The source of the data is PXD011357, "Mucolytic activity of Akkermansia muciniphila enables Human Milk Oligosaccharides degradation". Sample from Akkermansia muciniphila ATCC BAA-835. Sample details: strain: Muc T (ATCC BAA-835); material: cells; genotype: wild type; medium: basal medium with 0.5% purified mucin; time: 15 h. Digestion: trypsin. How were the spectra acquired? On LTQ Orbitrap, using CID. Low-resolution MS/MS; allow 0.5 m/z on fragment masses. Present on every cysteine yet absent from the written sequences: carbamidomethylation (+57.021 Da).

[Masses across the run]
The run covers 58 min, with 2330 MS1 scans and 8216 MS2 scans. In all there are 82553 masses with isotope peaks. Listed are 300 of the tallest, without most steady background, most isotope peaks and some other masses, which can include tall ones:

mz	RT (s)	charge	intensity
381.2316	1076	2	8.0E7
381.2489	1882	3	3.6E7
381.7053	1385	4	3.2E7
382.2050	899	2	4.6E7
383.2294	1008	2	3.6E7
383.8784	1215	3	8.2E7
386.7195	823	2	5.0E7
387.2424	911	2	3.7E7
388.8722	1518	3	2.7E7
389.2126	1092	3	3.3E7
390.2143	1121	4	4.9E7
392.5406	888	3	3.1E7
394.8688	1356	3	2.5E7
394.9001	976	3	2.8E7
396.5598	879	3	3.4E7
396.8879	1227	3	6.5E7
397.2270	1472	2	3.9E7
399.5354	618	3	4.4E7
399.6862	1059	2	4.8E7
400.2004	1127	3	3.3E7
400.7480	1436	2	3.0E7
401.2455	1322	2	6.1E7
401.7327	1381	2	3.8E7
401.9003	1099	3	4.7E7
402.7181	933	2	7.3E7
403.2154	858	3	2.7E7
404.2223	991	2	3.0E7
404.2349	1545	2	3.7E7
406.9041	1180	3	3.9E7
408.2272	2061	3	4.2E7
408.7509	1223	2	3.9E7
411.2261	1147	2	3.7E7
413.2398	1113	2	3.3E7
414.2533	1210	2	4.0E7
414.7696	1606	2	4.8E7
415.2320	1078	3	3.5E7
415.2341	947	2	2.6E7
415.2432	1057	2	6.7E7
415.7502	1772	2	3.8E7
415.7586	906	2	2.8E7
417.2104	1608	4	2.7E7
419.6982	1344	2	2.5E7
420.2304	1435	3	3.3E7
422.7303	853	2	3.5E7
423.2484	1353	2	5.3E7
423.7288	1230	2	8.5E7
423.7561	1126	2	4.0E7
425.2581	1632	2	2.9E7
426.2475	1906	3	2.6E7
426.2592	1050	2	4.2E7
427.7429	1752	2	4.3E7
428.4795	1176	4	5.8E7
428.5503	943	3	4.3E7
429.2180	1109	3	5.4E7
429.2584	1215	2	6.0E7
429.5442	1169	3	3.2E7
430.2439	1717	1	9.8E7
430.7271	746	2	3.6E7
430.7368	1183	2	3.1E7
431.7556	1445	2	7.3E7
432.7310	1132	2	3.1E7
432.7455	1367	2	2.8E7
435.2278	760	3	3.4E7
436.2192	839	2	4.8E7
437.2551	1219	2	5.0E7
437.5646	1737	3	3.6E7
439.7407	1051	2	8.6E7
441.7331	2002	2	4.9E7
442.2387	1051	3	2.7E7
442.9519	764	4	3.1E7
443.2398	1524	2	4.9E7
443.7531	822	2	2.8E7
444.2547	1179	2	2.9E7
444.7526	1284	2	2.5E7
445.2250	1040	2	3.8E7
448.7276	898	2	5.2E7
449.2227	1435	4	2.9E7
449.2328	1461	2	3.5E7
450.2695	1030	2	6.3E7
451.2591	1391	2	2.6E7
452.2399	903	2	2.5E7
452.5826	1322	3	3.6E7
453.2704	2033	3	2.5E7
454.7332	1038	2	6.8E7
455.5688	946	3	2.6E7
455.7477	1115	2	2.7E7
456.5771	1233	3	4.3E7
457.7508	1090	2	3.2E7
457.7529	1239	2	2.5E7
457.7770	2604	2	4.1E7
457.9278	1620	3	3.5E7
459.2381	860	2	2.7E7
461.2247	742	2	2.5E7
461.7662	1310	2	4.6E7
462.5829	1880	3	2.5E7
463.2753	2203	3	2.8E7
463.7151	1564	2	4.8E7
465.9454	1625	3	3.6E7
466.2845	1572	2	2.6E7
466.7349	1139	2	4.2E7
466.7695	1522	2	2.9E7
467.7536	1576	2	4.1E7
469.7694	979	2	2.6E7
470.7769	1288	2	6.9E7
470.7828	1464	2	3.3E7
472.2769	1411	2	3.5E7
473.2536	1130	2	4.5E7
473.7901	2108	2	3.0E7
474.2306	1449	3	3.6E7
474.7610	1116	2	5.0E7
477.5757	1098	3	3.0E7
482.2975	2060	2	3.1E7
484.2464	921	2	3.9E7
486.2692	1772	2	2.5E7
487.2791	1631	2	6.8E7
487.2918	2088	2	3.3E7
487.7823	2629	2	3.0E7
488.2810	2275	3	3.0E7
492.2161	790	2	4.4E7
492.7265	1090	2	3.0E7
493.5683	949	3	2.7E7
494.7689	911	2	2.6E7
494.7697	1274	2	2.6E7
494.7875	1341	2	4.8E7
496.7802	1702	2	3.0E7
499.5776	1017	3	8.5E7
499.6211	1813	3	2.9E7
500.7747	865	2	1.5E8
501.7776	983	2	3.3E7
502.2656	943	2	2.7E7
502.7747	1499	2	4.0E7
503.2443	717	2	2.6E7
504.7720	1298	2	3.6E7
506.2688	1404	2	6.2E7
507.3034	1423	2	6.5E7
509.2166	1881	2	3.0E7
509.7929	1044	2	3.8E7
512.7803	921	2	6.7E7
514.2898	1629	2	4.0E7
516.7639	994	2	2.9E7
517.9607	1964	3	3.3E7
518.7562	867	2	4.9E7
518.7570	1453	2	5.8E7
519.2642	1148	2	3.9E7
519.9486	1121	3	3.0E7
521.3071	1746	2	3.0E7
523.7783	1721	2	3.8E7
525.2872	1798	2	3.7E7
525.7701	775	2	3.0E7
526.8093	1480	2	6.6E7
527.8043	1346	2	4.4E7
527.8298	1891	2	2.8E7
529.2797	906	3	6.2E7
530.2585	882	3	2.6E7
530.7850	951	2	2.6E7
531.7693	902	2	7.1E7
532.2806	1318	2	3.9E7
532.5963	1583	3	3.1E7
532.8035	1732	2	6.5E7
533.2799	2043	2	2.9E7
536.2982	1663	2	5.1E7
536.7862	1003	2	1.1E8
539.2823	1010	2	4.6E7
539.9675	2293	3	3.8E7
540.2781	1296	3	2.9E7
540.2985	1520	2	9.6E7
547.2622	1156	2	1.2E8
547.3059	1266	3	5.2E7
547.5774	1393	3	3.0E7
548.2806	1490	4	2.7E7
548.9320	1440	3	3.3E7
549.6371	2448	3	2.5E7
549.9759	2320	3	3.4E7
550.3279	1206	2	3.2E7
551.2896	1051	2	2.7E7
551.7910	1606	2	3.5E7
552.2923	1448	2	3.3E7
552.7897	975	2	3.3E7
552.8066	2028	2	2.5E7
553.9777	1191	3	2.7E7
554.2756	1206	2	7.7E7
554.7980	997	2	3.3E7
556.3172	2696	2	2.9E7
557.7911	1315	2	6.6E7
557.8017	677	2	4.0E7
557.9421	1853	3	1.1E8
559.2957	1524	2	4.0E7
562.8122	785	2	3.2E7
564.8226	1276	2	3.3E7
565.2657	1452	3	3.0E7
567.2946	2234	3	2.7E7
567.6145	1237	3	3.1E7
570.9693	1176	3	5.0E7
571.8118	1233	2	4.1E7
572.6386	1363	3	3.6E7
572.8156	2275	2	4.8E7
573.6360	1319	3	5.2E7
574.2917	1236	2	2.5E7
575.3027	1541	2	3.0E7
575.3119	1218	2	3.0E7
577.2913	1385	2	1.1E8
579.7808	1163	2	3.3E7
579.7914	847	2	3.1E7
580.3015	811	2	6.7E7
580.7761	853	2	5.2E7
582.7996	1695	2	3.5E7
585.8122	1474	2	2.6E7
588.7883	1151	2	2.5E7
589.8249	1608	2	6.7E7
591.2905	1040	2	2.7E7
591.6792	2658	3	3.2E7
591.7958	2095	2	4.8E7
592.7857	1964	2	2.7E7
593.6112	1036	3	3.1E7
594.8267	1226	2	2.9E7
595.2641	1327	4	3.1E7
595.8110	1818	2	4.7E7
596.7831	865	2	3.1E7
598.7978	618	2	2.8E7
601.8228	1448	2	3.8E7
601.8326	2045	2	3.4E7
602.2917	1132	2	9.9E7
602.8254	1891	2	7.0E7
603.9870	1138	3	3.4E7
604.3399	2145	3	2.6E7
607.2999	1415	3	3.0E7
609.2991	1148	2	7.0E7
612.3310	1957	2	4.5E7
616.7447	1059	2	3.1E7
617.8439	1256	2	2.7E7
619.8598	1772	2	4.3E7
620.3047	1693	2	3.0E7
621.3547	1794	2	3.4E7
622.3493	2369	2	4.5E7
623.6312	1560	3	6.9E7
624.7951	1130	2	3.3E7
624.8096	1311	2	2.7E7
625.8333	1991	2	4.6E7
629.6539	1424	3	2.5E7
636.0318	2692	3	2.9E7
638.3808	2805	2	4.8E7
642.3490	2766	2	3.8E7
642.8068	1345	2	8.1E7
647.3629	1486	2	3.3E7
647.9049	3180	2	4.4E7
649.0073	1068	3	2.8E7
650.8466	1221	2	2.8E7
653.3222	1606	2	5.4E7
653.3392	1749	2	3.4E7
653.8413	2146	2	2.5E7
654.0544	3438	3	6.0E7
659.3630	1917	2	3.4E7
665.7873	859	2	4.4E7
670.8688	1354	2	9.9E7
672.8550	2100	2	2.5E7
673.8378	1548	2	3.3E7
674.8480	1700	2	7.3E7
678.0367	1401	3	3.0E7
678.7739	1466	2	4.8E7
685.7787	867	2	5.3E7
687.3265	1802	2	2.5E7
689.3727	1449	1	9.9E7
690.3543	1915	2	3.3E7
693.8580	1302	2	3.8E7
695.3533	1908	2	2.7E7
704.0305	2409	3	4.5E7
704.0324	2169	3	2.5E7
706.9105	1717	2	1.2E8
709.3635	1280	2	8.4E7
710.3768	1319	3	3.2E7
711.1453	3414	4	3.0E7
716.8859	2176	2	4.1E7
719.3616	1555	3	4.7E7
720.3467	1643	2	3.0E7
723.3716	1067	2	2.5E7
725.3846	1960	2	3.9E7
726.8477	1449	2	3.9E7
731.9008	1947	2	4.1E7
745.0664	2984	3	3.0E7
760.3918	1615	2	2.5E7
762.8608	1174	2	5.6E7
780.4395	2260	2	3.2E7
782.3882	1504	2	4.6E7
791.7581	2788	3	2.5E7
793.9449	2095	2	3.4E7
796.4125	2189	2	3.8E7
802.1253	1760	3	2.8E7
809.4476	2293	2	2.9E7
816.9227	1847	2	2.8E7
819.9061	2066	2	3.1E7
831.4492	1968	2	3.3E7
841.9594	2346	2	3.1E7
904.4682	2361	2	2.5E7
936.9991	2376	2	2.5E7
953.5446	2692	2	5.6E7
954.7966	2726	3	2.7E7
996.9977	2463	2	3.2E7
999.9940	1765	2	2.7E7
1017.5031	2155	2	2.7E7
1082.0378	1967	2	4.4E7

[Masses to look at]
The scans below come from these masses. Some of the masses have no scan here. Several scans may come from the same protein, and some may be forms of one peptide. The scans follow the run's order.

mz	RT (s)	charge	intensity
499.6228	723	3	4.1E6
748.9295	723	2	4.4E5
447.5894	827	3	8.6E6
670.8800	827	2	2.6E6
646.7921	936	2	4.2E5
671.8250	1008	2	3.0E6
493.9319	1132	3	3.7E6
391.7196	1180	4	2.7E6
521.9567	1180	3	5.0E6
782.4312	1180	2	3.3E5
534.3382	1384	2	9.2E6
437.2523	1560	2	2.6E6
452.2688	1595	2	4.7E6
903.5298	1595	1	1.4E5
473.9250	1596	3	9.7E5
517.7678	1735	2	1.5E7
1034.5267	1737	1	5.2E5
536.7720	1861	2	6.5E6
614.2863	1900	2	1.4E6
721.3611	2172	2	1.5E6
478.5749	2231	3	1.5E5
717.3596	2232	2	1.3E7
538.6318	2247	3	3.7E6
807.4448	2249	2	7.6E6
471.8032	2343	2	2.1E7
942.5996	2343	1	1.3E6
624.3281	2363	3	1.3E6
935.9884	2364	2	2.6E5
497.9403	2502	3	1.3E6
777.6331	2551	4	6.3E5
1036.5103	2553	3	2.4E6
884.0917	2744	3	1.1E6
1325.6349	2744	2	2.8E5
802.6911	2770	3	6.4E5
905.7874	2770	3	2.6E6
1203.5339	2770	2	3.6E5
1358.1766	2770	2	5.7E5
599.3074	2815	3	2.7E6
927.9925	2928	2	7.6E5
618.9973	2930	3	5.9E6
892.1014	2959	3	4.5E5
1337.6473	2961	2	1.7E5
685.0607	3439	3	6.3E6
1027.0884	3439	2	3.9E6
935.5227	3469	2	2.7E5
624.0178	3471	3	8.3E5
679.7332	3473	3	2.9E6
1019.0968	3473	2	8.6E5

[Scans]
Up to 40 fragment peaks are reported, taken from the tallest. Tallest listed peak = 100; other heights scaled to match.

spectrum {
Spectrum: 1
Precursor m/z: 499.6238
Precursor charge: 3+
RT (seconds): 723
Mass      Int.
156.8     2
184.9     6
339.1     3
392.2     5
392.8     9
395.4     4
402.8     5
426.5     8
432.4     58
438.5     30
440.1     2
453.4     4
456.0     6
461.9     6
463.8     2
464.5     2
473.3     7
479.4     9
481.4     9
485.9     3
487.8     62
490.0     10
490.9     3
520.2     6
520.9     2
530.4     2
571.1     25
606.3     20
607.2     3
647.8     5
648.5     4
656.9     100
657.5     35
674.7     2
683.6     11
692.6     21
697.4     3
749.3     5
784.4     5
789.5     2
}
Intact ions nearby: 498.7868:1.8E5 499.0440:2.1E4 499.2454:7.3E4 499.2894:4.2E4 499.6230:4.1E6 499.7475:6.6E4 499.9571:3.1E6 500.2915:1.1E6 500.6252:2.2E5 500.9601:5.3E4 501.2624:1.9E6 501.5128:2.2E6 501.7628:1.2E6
Matched peaks: y4 (473.3), y7 (789.5), y7^2 (395.4), y8^2 (463.8), y9^2 (520.2), y11^2 (606.3), y12^2 (656.9), y12^3 (438.5), y13^2 (692.6), b2 (184.9), b4-18 (339.1), b6 or y10^2 (571.1), y13-18^2 or y13-17^2 (683.6)
Peptide matches:
1. LATATIHNTTAVKR, very strong

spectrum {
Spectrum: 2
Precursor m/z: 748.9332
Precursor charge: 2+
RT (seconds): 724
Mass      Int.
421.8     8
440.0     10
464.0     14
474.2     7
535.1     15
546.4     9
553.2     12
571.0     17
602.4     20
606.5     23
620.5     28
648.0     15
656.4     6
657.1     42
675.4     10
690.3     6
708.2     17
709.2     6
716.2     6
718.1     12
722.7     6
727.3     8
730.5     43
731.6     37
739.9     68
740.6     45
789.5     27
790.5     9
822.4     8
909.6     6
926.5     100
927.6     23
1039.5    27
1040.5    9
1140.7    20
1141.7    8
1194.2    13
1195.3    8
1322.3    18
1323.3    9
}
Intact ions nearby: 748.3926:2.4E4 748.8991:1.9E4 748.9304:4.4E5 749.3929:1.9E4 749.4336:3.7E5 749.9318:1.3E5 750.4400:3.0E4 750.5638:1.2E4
Same neutral mass as scan 1, at another charge and at about the same time. The peaks in common include scan 1's y7, y8^2, y11^2 and y12^2.
Matched peaks: y6 (675.4), y7 (789.5), y8 (926.5), y8^2 (464.0), y9 (1039.5), y10 (1140.7), y11^2 (606.5), y12^2 (657.1), b7 (708.2), b8 (822.4), y12-18^2 (648.0), b5-18 (440.0), b6-18 (553.2), b7-18 (690.3), y10^2 or b6 (571.0), precursor-18^2 (739.9), b7 13C (709.2), y7 13C (790.5), y8 13C (927.6), y9 13C (1040.5), y10 13C (1141.7)
Peptide matches:
1. LATATIHNTTAVKR, very strong

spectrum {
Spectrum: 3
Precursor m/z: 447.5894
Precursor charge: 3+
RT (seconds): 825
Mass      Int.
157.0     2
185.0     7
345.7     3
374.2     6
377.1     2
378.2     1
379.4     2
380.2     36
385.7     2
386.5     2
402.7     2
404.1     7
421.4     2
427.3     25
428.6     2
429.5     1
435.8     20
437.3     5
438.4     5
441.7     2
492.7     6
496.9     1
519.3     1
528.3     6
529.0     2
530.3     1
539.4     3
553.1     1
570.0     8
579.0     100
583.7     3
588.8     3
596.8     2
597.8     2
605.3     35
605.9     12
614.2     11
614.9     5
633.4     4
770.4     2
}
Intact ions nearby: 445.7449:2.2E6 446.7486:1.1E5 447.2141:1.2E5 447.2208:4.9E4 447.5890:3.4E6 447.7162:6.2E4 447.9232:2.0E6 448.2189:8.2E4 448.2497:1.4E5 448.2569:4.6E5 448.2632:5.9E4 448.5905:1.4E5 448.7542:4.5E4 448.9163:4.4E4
Compared with scan 1, the neutral mass is about 156.10 Da lighter. The peaks in common include scan 1's b2. Shifted by that mass, divided by the ion's charge: scan 1's y7 to 633.4 (y6 here), y8^2 to 385.7 (y7^2 here), y11^2 to 528.3 (y10^2 here), y12^2 to 579.0 (y11^2 here), y13^2 to 614.2 (y12^2 here).
Matched peaks: y6 (633.4), y7 (770.4), y7^2 (385.7), y9^2 (492.7), y10^2 (528.3), y11^2 (579.0), y12^2 (614.2), b2 (185.0), y11-18^2 (570.0), y12-18^2 (605.3), b7-18^2 (345.7), b11-18^2 (539.4), b12-18^2 (588.8), a2 (157.0)
Peptide matches:
1. LATATIHNTTAVK, very strong

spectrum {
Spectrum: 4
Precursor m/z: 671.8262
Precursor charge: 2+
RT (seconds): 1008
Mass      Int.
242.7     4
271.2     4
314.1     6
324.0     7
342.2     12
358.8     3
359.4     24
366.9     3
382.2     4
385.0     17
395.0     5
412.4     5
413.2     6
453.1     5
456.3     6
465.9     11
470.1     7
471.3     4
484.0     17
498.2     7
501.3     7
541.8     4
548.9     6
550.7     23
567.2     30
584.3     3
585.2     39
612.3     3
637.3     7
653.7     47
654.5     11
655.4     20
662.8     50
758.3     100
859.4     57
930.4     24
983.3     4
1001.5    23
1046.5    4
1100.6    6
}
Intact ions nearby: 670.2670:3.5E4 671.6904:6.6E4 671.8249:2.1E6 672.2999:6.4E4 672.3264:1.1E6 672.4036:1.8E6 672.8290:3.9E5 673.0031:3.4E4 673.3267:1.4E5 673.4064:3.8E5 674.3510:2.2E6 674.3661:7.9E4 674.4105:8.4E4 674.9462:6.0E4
Matched peaks: y5 (501.3), y7 (758.3), y8 (859.4), y9 (930.4), y9^2 (465.9), y10 (1001.5), y11 (1100.6), y11^2 (550.7), b3 (342.2), b4 (413.2), b6 (585.2), y10-18 (983.3), a3 (314.1), a4 (385.0), a5 (456.3), b5 or y5-17 (484.0), precursor-18^2 (662.8)
Peptide matches:
1. EIVAATPCGPDGR, very strong

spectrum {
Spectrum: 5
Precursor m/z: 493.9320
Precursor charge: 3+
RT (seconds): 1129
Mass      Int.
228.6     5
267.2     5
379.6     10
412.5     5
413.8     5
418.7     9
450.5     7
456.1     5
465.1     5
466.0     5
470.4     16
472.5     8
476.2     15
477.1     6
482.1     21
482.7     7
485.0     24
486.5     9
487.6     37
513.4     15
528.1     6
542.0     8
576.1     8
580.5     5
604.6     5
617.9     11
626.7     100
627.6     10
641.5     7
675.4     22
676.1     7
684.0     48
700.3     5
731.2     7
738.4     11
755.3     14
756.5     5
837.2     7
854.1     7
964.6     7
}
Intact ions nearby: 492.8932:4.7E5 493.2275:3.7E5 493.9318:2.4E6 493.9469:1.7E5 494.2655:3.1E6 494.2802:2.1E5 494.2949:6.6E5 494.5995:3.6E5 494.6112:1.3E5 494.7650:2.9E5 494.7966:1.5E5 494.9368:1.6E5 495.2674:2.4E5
Matched peaks: nothing assigned
Peptide matches: none found

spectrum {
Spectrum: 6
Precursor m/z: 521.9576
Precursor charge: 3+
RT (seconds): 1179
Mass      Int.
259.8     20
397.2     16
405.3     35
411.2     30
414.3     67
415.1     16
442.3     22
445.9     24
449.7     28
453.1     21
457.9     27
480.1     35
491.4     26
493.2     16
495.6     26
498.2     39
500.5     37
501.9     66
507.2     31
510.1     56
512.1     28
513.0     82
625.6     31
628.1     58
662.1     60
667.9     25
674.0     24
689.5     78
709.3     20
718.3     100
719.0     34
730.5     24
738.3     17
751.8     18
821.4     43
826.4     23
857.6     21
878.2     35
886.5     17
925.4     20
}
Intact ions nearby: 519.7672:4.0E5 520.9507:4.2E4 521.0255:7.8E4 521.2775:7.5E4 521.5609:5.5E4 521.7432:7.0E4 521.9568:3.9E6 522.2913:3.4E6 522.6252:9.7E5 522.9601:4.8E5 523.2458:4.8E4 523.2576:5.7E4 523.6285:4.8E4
Matched peaks: y7 (738.3), y8^2 (405.3), y13^2 (662.1), y14^2 (718.3), b8 (826.4), b10^2 (507.2), y9-18^2 (445.9), b4-17 (411.2), b14^2 or y14-18^2 (709.3)
Peptide matches:
1. KLVSMPVAEGGYGKK, very strong

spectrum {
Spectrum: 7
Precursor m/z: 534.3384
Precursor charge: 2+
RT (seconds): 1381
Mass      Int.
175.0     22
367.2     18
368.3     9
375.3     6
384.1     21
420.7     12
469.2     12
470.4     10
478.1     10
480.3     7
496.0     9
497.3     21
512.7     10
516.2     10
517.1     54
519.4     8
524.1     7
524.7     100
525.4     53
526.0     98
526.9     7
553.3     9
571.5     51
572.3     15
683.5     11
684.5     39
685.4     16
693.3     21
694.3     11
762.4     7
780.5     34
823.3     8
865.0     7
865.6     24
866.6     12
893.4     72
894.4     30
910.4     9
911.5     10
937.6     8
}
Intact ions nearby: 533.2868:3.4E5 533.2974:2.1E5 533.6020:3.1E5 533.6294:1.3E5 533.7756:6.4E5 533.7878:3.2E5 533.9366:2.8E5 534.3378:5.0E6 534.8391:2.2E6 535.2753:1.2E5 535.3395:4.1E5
Matched peaks: y1 (175.0), y3 (375.3), y5 (571.5), y6 (684.5), y7^2 (420.7), y8^2 (478.1), b3 (384.1), b4 (497.3), b6 (693.3), b7 (780.5), b8 (893.4), y5-18 (553.3), y8-17 (937.6), b3-17 (367.2), b4-17 (480.3), b7-18 (762.4), precursor-18^2 (525.4), y5 13C (572.3), y6 13C (685.4), b6 13C (694.3), b8 13C (894.4)
Peptide matches:
1. LNRLPVSIR, very strong

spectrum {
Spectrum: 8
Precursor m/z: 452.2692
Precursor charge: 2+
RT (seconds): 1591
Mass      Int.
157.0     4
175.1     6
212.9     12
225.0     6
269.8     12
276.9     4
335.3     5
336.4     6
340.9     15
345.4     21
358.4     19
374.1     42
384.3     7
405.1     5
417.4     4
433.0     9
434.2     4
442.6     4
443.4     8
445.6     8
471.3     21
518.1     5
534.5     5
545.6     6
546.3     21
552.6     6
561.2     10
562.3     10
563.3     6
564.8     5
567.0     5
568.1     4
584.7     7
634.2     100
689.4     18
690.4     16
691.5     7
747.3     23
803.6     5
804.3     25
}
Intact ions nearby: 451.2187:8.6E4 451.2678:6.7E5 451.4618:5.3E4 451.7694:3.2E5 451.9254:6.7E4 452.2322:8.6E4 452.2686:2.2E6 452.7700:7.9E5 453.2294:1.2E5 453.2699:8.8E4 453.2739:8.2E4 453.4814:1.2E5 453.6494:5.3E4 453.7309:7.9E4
Matched peaks: y5 (471.3), y6 (634.2), y7 (747.3), y7^2 (374.1), y8 (804.3), b2 (157.0), b4 (433.0), b5 (546.3), a4 (405.1), a5 (518.1), precursor-18^2 (443.4), b4 13C (434.2)
Peptide matches:
1. VGIYIPGGK, very strong

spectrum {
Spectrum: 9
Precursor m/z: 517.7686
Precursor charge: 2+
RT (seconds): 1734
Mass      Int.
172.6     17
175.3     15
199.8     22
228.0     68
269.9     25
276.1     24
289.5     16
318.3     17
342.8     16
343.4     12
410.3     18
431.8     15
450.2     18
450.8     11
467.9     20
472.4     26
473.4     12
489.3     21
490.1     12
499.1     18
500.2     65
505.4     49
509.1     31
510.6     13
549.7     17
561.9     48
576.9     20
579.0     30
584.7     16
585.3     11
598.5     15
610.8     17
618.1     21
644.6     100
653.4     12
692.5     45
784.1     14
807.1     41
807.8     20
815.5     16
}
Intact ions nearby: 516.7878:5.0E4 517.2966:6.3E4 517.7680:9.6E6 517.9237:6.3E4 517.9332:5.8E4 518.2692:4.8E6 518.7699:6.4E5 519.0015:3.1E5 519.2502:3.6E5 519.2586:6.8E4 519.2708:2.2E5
Matched peaks: y1 (175.3), y3 (450.2), y4 (579.0), y5 (692.5), y6 (807.1), b2 (228.0), b3 (342.8), b5 (585.3), precursor-18^2 (509.1)
Peptide matches:
1. NLDIEFQR, very strong

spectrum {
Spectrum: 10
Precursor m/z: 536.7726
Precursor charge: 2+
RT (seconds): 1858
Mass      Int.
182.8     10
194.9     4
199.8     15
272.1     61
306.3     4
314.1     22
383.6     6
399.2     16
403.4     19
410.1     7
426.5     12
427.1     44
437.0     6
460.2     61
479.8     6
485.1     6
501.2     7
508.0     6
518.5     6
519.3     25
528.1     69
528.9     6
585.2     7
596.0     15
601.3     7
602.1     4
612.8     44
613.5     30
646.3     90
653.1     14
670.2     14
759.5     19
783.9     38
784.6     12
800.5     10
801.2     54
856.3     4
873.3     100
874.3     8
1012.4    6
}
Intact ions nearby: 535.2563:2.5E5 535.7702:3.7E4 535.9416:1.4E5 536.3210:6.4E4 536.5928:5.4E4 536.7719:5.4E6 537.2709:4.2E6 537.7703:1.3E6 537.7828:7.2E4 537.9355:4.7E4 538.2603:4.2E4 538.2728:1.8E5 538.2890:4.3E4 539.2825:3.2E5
Matched peaks: y2 (272.1), y3 (403.4), y4 (460.2), y5 (646.3), y6 (759.5), y7 (873.3), y8^2 (501.2), b2 (199.8), b3 (314.1), b4 (427.1), b6 (670.2), b7 (801.2), y7-17 (856.3), b4-17 (410.1), b6-17 (653.1), a4 (399.2), a5 (585.2), precursor-18^2 (528.1), y7 13C (874.3)
Peptide matches:
1. AQNLWGMPR, very strong

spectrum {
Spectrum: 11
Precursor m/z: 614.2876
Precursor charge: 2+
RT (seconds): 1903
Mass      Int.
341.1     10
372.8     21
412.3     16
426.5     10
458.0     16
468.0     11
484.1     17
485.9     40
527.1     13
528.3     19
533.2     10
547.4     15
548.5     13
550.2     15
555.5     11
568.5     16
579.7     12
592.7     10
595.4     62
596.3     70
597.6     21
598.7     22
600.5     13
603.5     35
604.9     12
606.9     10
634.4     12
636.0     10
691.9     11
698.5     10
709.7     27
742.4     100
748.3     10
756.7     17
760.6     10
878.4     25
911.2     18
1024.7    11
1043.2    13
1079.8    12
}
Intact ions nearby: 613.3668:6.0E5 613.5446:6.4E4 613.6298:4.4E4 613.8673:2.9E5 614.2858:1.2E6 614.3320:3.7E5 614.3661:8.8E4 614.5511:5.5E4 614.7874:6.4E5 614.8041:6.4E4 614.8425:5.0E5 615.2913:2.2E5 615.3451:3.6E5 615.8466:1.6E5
Matched peaks: y5 (595.4), y6 (742.4), y9^2 (528.3), b4 (372.8), b5 (485.9), b8 (911.2), b5-18 (468.0)
Peptide matches:
1. GDEALFDYAAR, very strong

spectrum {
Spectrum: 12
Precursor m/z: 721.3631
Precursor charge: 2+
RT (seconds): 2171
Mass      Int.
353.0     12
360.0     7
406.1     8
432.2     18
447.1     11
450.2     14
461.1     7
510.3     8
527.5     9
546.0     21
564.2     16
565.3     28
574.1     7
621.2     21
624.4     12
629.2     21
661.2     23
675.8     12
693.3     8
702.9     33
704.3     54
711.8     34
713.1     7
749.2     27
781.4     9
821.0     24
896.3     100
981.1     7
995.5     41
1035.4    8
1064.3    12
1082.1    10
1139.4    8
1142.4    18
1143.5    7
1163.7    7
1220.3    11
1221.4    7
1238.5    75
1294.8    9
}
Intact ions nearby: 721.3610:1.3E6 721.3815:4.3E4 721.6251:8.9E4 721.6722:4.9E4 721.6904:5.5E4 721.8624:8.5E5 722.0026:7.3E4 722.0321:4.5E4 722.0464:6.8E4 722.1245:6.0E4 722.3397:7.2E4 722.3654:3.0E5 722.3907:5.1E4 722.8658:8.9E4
Matched peaks: y4 (360.0), y5 (461.1), y6 (621.2), y7 (749.2), y8 (896.3), y9 (995.5), y10 (1142.4), y11^2 (629.2), b4 (447.1), b5 (546.0), b6 (693.3), b10 (1139.4), b11 (1238.5), b9-18 (1064.3), y10 13C (1143.5)
Peptide matches:
1. LADFVFQCTGVGK, very strong

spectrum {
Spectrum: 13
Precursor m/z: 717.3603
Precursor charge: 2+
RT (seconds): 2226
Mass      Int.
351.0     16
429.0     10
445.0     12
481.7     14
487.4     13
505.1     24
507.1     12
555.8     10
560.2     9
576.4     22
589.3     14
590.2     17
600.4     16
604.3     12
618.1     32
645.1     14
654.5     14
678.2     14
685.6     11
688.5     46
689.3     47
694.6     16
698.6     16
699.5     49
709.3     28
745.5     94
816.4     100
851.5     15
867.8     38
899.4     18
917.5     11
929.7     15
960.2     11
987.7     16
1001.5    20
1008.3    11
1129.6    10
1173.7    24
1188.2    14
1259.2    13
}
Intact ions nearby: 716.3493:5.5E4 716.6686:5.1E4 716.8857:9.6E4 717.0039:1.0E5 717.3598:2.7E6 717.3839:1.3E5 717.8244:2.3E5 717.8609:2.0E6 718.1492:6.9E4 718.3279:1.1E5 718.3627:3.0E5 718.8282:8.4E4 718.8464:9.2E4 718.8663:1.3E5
Matched peaks: y6 (745.5), y7 (816.4), y8 (929.7), y10 (1173.7), b4 (505.1), b5 (618.1), b6 (689.3), b8 (899.4), b5-18 (600.4), a5 (590.2)
Peptide matches:
1. LFDEIAPLCAER, very strong

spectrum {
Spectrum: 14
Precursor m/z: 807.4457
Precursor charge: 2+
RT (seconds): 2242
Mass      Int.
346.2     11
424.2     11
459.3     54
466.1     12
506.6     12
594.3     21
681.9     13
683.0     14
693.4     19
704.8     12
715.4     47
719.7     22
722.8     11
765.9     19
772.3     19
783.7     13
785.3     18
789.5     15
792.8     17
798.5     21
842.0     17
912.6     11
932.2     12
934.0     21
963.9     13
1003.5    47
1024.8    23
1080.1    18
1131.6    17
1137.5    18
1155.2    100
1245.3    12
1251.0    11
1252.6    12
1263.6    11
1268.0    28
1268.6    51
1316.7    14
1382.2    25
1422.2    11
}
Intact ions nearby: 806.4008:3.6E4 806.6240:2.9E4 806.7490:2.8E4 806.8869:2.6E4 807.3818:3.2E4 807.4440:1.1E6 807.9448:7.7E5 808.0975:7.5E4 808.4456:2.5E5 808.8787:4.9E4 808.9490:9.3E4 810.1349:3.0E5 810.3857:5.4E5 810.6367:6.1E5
Matched peaks: y3 (346.2), y4 (459.3), y7 (772.3), y8 (932.2), y9 (1003.5), y10 (1131.6), y11 (1245.3), y12 (1316.7), y13^2 (715.4), b12 (1268.6), b5-17 (466.1), b6-17 (594.3), b11-18 (1137.5), precursor-18^2 (798.5)
Peptide matches:
1. ALLANQACSLILNGR, very strong

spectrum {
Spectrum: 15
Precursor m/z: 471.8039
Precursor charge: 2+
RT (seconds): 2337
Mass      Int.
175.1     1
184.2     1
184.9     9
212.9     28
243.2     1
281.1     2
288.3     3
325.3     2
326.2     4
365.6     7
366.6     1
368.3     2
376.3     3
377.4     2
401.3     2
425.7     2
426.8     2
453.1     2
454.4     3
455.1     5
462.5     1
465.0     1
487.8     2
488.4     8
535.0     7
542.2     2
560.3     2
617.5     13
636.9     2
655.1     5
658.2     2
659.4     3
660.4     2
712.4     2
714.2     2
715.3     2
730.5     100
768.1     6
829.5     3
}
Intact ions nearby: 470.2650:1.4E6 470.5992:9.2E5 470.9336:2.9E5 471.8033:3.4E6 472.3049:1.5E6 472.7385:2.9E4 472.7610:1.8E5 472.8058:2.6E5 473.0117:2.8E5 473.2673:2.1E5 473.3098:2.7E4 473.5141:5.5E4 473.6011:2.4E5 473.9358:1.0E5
Matched peaks: y2 (288.3), y3 (401.3), y4 (488.4), y5 (617.5), y6 (730.5), y6^2 (365.6), y7 (829.5), b2 (212.9), b3 (326.2), b4 (455.1), a2 (184.9)
Peptide matches:
1. IVLESLLR, very strong

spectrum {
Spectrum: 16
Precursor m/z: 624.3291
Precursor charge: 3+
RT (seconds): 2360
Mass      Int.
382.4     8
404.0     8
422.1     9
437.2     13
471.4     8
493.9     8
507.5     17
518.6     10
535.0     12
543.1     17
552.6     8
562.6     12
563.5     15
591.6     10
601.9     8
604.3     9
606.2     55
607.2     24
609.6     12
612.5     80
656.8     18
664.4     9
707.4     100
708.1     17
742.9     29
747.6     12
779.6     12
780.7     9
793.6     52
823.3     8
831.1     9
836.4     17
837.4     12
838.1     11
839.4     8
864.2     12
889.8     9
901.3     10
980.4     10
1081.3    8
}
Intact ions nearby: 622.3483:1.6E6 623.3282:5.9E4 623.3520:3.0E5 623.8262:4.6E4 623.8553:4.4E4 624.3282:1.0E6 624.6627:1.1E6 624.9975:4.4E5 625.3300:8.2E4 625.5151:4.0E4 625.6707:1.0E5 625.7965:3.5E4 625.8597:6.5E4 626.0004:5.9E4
Matched peaks: y4 (563.5), y5 (664.4), y6^2 (382.4), y8^2 (507.5), y9^2 (543.1), y11^2 (656.8), y12^2 (707.4), y13^2 (742.9), y14^2 (793.6), y15^3 (562.6), b12^2 (604.3)
Peptide matches:
1. EGVTATDLALHVTQM[Oxidation]LR, very strong

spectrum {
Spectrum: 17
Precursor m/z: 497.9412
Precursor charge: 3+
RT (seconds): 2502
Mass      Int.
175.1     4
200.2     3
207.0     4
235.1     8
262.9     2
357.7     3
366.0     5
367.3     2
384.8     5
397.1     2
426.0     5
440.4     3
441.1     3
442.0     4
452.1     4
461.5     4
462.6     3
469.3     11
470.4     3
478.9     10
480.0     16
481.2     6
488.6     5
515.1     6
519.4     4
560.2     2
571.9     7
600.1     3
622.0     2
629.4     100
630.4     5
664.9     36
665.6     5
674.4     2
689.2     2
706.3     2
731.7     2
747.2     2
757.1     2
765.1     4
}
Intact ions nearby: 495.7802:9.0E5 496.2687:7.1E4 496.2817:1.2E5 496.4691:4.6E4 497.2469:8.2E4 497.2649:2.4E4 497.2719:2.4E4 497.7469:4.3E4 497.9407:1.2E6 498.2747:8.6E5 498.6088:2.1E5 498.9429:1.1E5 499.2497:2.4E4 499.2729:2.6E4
Matched peaks: y10^2 (571.9), y11^2 (629.4), y12^2 (664.9), b2 (235.1), b6 (706.3)
Peptide matches:
1. YADLNELLDAVKK, very strong

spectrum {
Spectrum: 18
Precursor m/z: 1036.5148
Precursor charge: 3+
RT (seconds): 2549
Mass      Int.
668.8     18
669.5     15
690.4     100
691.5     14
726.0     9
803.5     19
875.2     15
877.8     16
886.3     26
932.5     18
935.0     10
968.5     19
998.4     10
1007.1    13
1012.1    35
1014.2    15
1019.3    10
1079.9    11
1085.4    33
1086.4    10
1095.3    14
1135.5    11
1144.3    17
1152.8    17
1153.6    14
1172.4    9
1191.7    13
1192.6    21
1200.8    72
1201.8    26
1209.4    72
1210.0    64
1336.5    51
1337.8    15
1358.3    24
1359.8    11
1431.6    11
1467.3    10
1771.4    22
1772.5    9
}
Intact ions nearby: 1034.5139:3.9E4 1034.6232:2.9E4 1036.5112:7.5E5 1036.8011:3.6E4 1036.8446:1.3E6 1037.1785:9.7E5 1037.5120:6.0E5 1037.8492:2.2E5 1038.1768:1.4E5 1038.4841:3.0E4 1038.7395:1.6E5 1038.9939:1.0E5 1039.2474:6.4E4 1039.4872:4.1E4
Matched peaks: y6 (690.4), y7 (803.5), y8 (932.5), y9 (1095.3), y12 (1336.5), y12^2 (668.8), y13^2 (726.0), y16^2 (875.2), y17^2 (968.5), y18^2 (1012.1), b9 (1014.2), b10 (1085.4), b11 (1172.4), b12 (1358.3), b16^2 (886.3), b17^2 (935.0), b19^2 (1007.1), b21^2 (1152.8), b22^2 (1209.4), b26^2 (1431.6), b27^2 (1467.3), b16-17^2 or b16-18^2 (877.8), b20-17^2 or b20-18^2 (1079.9), b22-18^2 or b22-17^2 (1200.8), y6 13C (691.5), b10 13C (1086.4)
Peptide matches:
1. VTEKDVDNLASWNANNPGSYEIPFTVAR, strong

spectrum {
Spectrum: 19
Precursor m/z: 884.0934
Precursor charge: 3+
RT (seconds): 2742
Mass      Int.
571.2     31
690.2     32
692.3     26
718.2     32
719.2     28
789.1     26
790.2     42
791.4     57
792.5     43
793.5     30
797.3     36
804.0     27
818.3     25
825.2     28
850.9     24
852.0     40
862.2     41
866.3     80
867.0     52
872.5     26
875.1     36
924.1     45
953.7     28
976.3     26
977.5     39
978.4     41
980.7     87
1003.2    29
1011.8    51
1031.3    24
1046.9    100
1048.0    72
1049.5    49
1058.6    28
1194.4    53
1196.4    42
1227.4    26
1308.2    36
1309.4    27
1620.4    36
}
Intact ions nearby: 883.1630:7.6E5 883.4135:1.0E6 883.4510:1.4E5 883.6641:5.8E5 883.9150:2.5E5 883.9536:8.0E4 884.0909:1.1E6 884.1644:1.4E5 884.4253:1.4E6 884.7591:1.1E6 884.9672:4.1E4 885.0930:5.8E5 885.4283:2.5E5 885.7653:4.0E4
Matched peaks: y6 (690.2), y15^2 (818.3), y18^2 (1011.8), y18-18^2 (1003.2), b16-18^2 (850.9), a10 (1058.6)
Peptide matches:
1. DVDNLASWNANNPGSYEIPFTVAR, weak

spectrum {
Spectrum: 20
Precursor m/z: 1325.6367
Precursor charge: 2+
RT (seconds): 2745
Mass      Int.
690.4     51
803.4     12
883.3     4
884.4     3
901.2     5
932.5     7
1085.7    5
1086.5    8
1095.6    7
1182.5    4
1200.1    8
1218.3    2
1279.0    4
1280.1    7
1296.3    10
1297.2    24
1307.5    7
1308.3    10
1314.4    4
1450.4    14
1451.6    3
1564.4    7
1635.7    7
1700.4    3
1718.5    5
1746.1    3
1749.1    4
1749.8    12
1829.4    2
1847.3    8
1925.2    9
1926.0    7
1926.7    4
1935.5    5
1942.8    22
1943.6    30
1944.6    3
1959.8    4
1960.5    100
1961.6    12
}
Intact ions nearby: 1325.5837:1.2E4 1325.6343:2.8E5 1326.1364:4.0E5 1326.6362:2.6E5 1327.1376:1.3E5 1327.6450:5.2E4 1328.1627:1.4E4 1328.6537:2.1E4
Against scan 18, this peptide measures about 457.26 Da lighter. Recurring here: scan 18's y6, y7, y8 and y9. Moved by the same mass: that scan's b12 to 901.2 (b8 here).
Matched peaks: y6 (690.4), y7 (803.4), y8 (932.5), y9 (1095.6), y14 (1564.4), y15 (1635.7), y16 (1749.8), y22^2 (1218.3), b8 (901.2), b10 (1086.5), b11 (1200.1), b12 (1314.4), b16 (1718.5), b17 (1847.3), b18 (1960.5), b8-18 (883.3), b12-18 (1296.3), b12-17 (1297.2), b16-18 (1700.4), b17-18 (1829.4), b18-18 (1942.8), b18-17 (1943.6), y13 or b14-18 (1450.4), b18-17 13C (1944.6), b18 13C (1961.6)
Peptide matches:
1. DVDNLASWNANNPGSYEIPFTVAR, very strong

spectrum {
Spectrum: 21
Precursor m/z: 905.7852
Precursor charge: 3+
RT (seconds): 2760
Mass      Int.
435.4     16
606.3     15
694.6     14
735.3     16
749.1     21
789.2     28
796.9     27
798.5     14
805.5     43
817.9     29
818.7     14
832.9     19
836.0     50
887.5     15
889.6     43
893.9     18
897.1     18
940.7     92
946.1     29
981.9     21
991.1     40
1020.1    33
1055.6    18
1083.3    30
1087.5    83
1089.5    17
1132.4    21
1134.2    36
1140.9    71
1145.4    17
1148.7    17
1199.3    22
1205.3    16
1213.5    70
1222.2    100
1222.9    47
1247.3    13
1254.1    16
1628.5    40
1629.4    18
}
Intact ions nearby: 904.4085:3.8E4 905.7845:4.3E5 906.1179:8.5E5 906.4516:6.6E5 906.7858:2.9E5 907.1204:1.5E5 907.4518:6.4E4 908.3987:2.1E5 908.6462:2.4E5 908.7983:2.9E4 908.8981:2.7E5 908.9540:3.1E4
Matched peaks: y10 (1087.5), y17^2 (940.7), y21^2 (1083.3), y22^2 (1134.2), b9 (836.0), b16 (1628.5), b21^2 (1055.6), b23^2 (1140.9), b24^2 (1222.2), y7-17 (789.2), b13-18 (1247.3), b15-18^2 (749.1), b16-18^2 (805.5), b18-18^2 (889.6), b24-18^2 (1213.5), y6 or b8 (735.3), b20-18^2 or y18-18^2 (981.9), b20^2 or y18^2 (991.1), b16 13C (1629.4)
Peptide matches:
1. STFITGAGTPGQFYSLPALAENGYPR, strong

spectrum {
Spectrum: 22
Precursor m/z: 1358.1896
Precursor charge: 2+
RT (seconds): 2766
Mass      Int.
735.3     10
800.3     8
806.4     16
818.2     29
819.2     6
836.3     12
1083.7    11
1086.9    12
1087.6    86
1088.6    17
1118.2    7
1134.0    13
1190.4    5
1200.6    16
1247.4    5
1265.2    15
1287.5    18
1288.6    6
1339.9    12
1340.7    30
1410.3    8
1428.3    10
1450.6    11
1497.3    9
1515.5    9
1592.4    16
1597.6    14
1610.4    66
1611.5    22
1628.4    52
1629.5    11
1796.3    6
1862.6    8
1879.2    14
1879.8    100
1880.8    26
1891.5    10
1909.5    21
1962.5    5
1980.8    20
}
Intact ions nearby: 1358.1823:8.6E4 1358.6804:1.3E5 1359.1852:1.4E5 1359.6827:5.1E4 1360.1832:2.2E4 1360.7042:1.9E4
The same neutral mass as scan 21, in a different charge state and at about the same time. Recurring here: that scan's b9, b16, y10, y21^2 and y22^2.
Matched peaks: y7 (806.4), y10 (1087.6), y11 (1200.6), y12 (1287.5), y13 (1450.6), y14 (1597.6), y17 (1879.8), y21^2 (1083.7), y22^2 (1134.0), y23^2 (1190.4), b9 (836.3), b12 (1118.2), b13 (1265.2), b15 (1515.5), b16 (1628.4), y17-17 (1862.6), b9-18 (818.2), b13-18 (1247.4), y6 or b8 (735.3), y18 or b20 (1980.8), b9-18 13C (819.2), y10 13C (1088.6), y12 13C (1288.6), b16 13C (1629.5), y17 13C (1880.8)
Peptide matches:
1. STFITGAGTPGQFYSLPALAENGYPR, strong

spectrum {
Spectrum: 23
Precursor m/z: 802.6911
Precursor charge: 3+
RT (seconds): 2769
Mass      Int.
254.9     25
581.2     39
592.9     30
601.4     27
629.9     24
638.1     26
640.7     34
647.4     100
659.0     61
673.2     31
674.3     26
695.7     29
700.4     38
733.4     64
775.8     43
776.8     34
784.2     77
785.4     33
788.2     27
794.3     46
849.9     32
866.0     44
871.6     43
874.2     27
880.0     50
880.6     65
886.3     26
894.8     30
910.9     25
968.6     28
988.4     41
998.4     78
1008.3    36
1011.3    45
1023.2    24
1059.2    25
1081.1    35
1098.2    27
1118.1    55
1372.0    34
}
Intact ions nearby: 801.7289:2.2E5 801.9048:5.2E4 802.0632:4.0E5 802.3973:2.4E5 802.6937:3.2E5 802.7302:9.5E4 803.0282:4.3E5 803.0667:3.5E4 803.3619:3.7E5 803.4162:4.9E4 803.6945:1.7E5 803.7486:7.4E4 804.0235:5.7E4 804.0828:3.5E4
Matched peaks: y5 (647.4), y6 (794.3), y8 (998.4), y15^2 (874.2), b15^2 (733.4), b17^2 (880.6), b14-18^2 (695.7), b17-18^2 (871.6), y19-18^2 or y19-17^2 (1059.2)
Peptide matches:
1. ATVANMAPEYGATMGFFPMDER, weak

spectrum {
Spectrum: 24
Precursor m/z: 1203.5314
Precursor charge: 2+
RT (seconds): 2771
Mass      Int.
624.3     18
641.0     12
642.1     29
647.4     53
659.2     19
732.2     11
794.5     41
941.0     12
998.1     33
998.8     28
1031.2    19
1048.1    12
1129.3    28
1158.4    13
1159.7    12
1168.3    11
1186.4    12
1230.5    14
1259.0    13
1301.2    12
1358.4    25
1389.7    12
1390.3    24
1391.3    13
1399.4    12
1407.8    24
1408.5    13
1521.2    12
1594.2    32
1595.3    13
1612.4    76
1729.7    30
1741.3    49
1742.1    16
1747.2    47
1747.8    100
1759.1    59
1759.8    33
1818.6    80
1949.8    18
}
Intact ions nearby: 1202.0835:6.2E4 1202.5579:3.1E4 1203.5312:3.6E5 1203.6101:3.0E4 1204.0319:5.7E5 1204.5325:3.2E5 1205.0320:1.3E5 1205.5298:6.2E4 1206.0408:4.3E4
Matched peaks: y5 (647.4), y6 (794.5), y9 (1129.3), y10 (1230.5), y12 (1358.4), y15 (1747.8), y16 (1818.6), y17 (1949.8), y21^2 (1168.3), b7 (659.2), b14 (1408.5), b17 (1759.8), y15-18 (1729.7), b12-18 (1158.4)
Peptide matches:
1. ATVANMAPEYGATMGFFPMDER, very strong

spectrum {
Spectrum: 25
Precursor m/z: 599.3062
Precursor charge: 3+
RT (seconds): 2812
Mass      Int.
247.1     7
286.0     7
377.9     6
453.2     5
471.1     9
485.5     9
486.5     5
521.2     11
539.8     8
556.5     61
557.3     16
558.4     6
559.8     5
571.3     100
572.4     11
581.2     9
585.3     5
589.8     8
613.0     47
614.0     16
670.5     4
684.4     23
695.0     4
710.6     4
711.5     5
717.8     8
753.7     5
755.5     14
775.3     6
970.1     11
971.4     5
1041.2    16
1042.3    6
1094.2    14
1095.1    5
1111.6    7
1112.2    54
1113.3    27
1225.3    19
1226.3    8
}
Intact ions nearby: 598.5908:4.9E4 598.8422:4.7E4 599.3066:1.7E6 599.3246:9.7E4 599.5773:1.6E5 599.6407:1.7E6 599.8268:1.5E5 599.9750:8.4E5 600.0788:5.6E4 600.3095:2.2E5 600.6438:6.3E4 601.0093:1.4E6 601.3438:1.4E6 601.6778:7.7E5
Matched peaks: y5 (571.3), y5^2 (286.0), y6 (684.4), y7 (755.5), y14^2 (710.6), y15^2 (775.3), b2 (247.1), b9 (970.1), b9^2 (485.5), b10 (1041.2), b10^2 (521.2), b11 (1112.2), b11^2 (556.5), b12 (1225.3), b12^2 (613.0), b15^2 (753.7), y5 13C (572.4), b10 13C (1042.3), b11 13C (1113.3), b12 13C (1226.3)
Peptide matches:
1. FVEFFGDGAAALPLADR, strong

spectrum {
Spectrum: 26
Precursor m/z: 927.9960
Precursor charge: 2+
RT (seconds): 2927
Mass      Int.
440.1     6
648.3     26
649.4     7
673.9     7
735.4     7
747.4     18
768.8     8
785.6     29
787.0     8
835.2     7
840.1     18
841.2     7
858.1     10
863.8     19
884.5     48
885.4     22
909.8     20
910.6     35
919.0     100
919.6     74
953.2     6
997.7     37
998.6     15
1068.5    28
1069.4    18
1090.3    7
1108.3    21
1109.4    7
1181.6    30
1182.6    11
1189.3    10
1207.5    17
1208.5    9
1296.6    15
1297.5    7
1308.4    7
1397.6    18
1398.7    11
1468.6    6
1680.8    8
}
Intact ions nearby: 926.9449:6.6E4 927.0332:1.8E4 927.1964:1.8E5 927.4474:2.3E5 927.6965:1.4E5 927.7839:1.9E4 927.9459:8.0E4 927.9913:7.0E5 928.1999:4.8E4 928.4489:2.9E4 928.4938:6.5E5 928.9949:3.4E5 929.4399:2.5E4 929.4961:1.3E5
Matched peaks: y5 (648.3), y6 (747.4), y7 (884.5), y8 (997.7), y9 (1068.5), y10 (1181.6), y11 (1296.6), y12 (1397.6), y13 (1468.6), y14^2 (785.6), y15^2 (835.2), y16^2 (863.8), b9 (858.1), b11 (1108.3), b12 (1207.5), b13 (1308.4), b16 (1680.8), b5-18 (440.1), b10-18 (953.2), b11-18 (1090.3), precursor-18^2 (919.0), y5 13C (649.4), y7 13C (885.4), y8 13C (998.6), y9 13C (1069.4), b11 13C (1109.4), y10 13C (1182.6), b12 13C (1208.5), y11 13C (1297.5), y12 13C (1398.7)
Peptide matches:
1. EGVTATDLALHVTQMLR, very strong

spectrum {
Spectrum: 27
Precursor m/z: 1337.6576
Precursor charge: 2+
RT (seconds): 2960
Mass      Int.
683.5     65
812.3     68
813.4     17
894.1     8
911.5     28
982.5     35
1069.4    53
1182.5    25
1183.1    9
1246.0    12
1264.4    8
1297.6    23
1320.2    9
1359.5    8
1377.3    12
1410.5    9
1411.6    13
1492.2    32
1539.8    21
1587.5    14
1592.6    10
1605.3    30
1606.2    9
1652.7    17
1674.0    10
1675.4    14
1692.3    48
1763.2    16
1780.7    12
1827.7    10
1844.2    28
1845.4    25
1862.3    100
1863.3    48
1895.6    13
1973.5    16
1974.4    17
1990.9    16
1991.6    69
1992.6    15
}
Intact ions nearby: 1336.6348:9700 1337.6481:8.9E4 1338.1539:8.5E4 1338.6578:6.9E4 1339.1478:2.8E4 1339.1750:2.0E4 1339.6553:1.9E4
Matched peaks: y7 (683.5), y8 (812.3), y9 (911.5), y10 (982.5), y11 (1069.4), y12 (1182.5), y13 (1297.6), y14 (1410.5), y15 (1539.8), y16 (1652.7), y17 (1780.7), b8 (894.1), b11 (1264.4), b12 (1377.3), b18 (1991.6), b12-18 (1359.5), b14-18 (1587.5), y8 13C (813.4), b18 13C (1992.6)
Peptide matches:
1. NGDLDYTDQLELDLSAVEPAVSGPR, strong

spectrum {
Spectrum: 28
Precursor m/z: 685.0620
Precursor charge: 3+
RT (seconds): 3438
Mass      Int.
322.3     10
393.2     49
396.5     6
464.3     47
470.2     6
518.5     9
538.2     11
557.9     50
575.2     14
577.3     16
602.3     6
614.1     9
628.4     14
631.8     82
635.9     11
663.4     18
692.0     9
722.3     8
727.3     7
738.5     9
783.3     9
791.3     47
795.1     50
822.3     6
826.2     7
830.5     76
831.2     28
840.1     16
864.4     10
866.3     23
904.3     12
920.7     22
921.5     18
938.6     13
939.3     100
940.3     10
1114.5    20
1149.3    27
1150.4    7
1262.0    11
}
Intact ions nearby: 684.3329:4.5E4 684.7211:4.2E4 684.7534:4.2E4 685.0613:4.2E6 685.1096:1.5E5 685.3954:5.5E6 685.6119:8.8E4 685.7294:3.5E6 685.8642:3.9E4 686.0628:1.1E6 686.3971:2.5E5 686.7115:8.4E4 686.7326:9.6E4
Matched peaks: y2 (322.3), y3 (393.2), y4 (464.3), y5 (577.3), y6 (692.0), y7 (791.3), y7^2 (396.5), y8 (904.3), y10 (1114.5), y10^2 (557.9), y12^2 (635.9), y16^2 (864.4), y17^2 (920.7), b7 (783.3), b8 (840.1), b9 (939.3), b9^2 (470.2), b10^2 (518.5), b11^2 (575.2), b12^2 (631.8), b15^2 (795.1), b16^2 (830.5), b17^2 (866.3), b9 13C (940.3)
Peptide matches:
1. IVLQDLTGVPLLVDLAAM[Oxidation]R, very strong

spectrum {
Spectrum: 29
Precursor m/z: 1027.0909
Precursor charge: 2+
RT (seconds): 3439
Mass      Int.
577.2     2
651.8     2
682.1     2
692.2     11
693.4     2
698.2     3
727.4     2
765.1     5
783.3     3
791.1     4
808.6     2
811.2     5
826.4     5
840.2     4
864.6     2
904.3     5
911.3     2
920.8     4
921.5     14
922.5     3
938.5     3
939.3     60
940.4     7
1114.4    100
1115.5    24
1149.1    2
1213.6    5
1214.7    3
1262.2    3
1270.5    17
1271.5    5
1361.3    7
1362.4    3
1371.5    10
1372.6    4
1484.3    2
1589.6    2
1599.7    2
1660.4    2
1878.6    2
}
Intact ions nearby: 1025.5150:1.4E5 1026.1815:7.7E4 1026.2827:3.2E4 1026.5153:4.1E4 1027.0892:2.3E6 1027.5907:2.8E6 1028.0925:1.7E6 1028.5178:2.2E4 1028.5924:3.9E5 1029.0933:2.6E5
The same neutral mass as scan 28, at another charge and at about the same time. Recurring here: that scan's b7, b8, b9, y6, y8, y10 and y17^2.
Matched peaks: y6 (692.2), y8 (904.3), y10 (1114.4), y11 (1213.6), y12 (1270.5), y13 (1371.5), y15 (1599.7), y17^2 (920.8), b7 (783.3), b8 (840.2), b9 (939.3), a9 (911.3), y6 13C (693.4), b9 13C (940.4), y10 13C (1115.5), y11 13C (1214.7), y12 13C (1271.5), y13 13C (1372.6)
Peptide matches:
1. IVLQDLTGVPLLVDLAAM[Oxidation]R, very strong

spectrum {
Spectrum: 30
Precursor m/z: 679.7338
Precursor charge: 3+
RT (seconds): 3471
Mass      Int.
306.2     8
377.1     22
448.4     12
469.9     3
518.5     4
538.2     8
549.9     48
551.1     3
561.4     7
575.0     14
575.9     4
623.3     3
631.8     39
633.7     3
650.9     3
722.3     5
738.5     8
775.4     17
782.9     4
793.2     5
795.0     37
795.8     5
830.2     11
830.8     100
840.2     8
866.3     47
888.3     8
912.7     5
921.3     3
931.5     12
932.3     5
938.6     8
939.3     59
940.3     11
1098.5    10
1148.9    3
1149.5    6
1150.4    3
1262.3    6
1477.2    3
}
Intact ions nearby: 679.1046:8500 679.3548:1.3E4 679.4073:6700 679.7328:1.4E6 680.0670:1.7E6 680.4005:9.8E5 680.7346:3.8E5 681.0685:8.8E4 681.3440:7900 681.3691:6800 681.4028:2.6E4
Relative to scan 28, this peptide measures about 15.98 Da lighter. The peaks in common include that scan's b8, b9, b11^2, b12^2, b15^2, b16^2 and b17^2. Moved by the same mass: that scan's y2 to 306.2, y3 to 377.1, y4 to 448.4, y5 to 561.4, y7 to 775.4.
Matched peaks: y2 (306.2), y3 (377.1), y4 (448.4), y5 (561.4), y7 (775.4), y8 (888.3), y10 (1098.5), y10^2 (549.9), b8 (840.2), b9 (939.3), b11 (1149.5), b11^2 (575.0), b12^2 (631.8), b15^2 (795.0), b16^2 (830.8), b17^2 (866.3), b9-18 (921.3), b9 13C (940.3), b11 13C (1150.4)
Peptide matches:
1. IVLQDLTGVPLLVDLAAMR, very strong

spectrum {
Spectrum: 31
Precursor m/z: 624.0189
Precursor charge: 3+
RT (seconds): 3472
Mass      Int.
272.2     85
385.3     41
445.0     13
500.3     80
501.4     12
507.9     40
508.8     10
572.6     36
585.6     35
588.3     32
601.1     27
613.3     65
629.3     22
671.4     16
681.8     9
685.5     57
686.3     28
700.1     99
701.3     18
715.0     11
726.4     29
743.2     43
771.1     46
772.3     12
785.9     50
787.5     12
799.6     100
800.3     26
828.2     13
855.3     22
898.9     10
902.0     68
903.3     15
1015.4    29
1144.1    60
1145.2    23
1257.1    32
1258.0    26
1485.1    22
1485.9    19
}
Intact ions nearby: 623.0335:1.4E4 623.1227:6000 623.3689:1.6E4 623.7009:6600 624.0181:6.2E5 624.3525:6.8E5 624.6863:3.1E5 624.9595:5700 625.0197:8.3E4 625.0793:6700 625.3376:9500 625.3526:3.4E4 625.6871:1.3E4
Matched peaks: y2 (272.2), y3 (385.3), y4 (500.3), y5 (613.3), y6 (726.4), y7 (855.3), y10^2 (585.6), y14^2 (771.1), y15^2 (828.2), b6 (601.1), b10 (1015.4), b11^2 (572.6), b12^2 (629.3), b14^2 (743.2), b15^2 (799.6), y4 13C (501.4)
Peptide matches:
1. LTDSALVAMIEIIDLPR, very strong

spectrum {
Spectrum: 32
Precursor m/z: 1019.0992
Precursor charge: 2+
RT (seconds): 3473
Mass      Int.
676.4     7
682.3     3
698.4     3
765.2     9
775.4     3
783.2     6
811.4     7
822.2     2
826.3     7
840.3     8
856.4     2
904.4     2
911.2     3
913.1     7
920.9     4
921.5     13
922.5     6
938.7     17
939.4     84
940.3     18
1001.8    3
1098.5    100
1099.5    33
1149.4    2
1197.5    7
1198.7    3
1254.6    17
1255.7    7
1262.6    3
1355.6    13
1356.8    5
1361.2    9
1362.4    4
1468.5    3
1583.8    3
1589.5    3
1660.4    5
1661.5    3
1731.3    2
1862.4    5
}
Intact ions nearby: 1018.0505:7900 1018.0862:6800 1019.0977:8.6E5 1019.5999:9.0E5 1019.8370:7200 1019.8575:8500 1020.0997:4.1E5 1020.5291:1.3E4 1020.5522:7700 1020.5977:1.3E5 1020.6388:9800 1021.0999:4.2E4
Same neutral mass as scan 30, at another charge and at about the same time. Recurring here: scan 30's b8, b9, b11, y7 and y10.
Matched peaks: y7 (775.4), y10 (1098.5), y11 (1197.5), y12 (1254.6), y13 (1355.6), y15 (1583.8), y16^2 (856.4), b6 (682.3), b8 (840.3), b9 (939.4), b11 (1149.4), b12 (1262.6), b7-18 (765.2), b8-18 (822.2), b9-18 (921.5), b9 13C (940.3), y10 13C (1099.5), y11 13C (1198.7), y12 13C (1255.7)
Peptide matches:
1. IVLQDLTGVPLLVDLAAMR, very strong

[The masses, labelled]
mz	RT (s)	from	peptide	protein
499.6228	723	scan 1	LATATIHNTTAVKR	rplQ
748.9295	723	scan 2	LATATIHNTTAVKR	rplQ
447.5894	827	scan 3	LATATIHNTTAVK	rplQ
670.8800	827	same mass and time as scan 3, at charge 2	LATATIHNTTAVK	rplQ
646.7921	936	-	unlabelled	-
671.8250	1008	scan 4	EIVAATPCGPDGR	Histidinol dehydrogenase (B2UMH6)
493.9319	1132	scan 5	unlabelled	-
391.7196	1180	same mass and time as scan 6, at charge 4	KLVSMPVAEGGYGKK	Aconitate hydratase (B2UQK1)
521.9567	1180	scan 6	KLVSMPVAEGGYGKK	Aconitate hydratase (B2UQK1)
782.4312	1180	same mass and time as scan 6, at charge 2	KLVSMPVAEGGYGKK	Aconitate hydratase (B2UQK1)
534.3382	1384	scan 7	LNRLPVSIR	Aconitate hydratase (B2UQK1)
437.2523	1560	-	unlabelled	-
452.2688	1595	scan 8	VGIYIPGGK	Histidinol dehydrogenase (B2UMH6)
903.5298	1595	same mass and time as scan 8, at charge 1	VGIYIPGGK	Histidinol dehydrogenase (B2UMH6)
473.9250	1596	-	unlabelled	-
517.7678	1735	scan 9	NLDIEFQR	Aconitate hydratase (B2UQK1)
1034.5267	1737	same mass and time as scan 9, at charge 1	NLDIEFQR	Aconitate hydratase (B2UQK1)
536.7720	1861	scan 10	AQNLWGMPR	Aconitate hydratase (B2UQK1)
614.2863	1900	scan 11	GDEALFDYAAR	Histidinol dehydrogenase (B2UMH6)
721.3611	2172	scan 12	LADFVFQCTGVGK	Alcohol dehydrogenase zinc-binding domain protein (B2UPP7)
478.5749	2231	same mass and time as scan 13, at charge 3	LFDEIAPLCAER	rplQ
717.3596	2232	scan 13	LFDEIAPLCAER	rplQ
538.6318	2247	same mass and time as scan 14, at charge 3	ALLANQACSLILNGR	rplQ
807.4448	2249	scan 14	ALLANQACSLILNGR	rplQ
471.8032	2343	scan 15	IVLESLLR	Aconitate hydratase (B2UQK1)
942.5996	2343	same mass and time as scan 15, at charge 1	IVLESLLR	Aconitate hydratase (B2UQK1)
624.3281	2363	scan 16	EGVTATDLALHVTQM[Oxidation]LR	Aconitate hydratase (B2UQK1)
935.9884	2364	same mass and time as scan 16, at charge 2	EGVTATDLALHVTQM[Oxidation]LR	Aconitate hydratase (B2UQK1)
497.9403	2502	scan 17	YADLNELLDAVKK	Alcohol dehydrogenase zinc-binding domain protein (B2UPP7)
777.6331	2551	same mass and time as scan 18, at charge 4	VTEKDVDNLASWNANNPGSYEIPFTVAR	Aconitate hydratase (B2UQK1)
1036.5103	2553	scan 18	VTEKDVDNLASWNANNPGSYEIPFTVAR	Aconitate hydratase (B2UQK1)
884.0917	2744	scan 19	DVDNLASWNANNPGSYEIPFTVAR (uncertain)	Aconitate hydratase (B2UQK1), if the peptide is right
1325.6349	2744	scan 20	DVDNLASWNANNPGSYEIPFTVAR	Aconitate hydratase (B2UQK1)
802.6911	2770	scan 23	ATVANMAPEYGATMGFFPMDER (uncertain)	Aconitate hydratase (B2UQK1), if the peptide is right
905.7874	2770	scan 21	STFITGAGTPGQFYSLPALAENGYPR	Aconitate hydratase (B2UQK1)
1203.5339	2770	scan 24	ATVANMAPEYGATMGFFPMDER	Aconitate hydratase (B2UQK1)
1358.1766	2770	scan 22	STFITGAGTPGQFYSLPALAENGYPR	Aconitate hydratase (B2UQK1)
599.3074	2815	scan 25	FVEFFGDGAAALPLADR	Aconitate hydratase (B2UQK1)
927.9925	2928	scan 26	EGVTATDLALHVTQMLR	Aconitate hydratase (B2UQK1)
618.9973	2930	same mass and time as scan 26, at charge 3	EGVTATDLALHVTQMLR	Aconitate hydratase (B2UQK1)
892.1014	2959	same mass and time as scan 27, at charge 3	NGDLDYTDQLELDLSAVEPAVSGPR	Aconitate hydratase (B2UQK1)
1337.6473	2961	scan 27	NGDLDYTDQLELDLSAVEPAVSGPR	Aconitate hydratase (B2UQK1)
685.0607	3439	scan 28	IVLQDLTGVPLLVDLAAM[Oxidation]R	Aconitate hydratase (B2UQK1)
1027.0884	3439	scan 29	IVLQDLTGVPLLVDLAAM[Oxidation]R	Aconitate hydratase (B2UQK1)
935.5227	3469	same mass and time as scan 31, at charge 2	LTDSALVAMIEIIDLPR	rplQ
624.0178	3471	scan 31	LTDSALVAMIEIIDLPR	rplQ
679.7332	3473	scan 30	IVLQDLTGVPLLVDLAAMR	Aconitate hydratase (B2UQK1)
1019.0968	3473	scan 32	IVLQDLTGVPLLVDLAAMR	Aconitate hydratase (B2UQK1)

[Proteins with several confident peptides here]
- Scans 1, 2, 3, 13, 14 and 31: 5 peptides of Large ribosomal subunit protein bL17 (rplQ, B2UL54). These scans cover residues 19-33, 65-90 and 104-120 of its 136 residues.
- Scans 4, 8 and 11: 3 peptides of Histidinol dehydrogenase (Amuc_1714, B2UMH6). These scans cover residues 43-53, 125-133 and 154-166 of its 432 residues.
- Scans 6, 7, 9, 10, 15, 16, 18, 20, 21, 22, 24, 25, 26, 27, 28, 29, 30 and 32: 13 peptides of Aconitate hydratase (Amuc_0904, B2UQK1). These scans cover residues 7-49, 56-102, 143-150, 254-270, 278-316, 340-373 and 390-404 of its 917 residues. Scans 19 and 23 may belong here too.
- Scans 12 and 17: 2 peptides of Alcohol dehydrogenase zinc-binding domain protein (Amuc_2116, B2UPP7). These scans cover residues 235-247 and 253-265 of its 373 residues.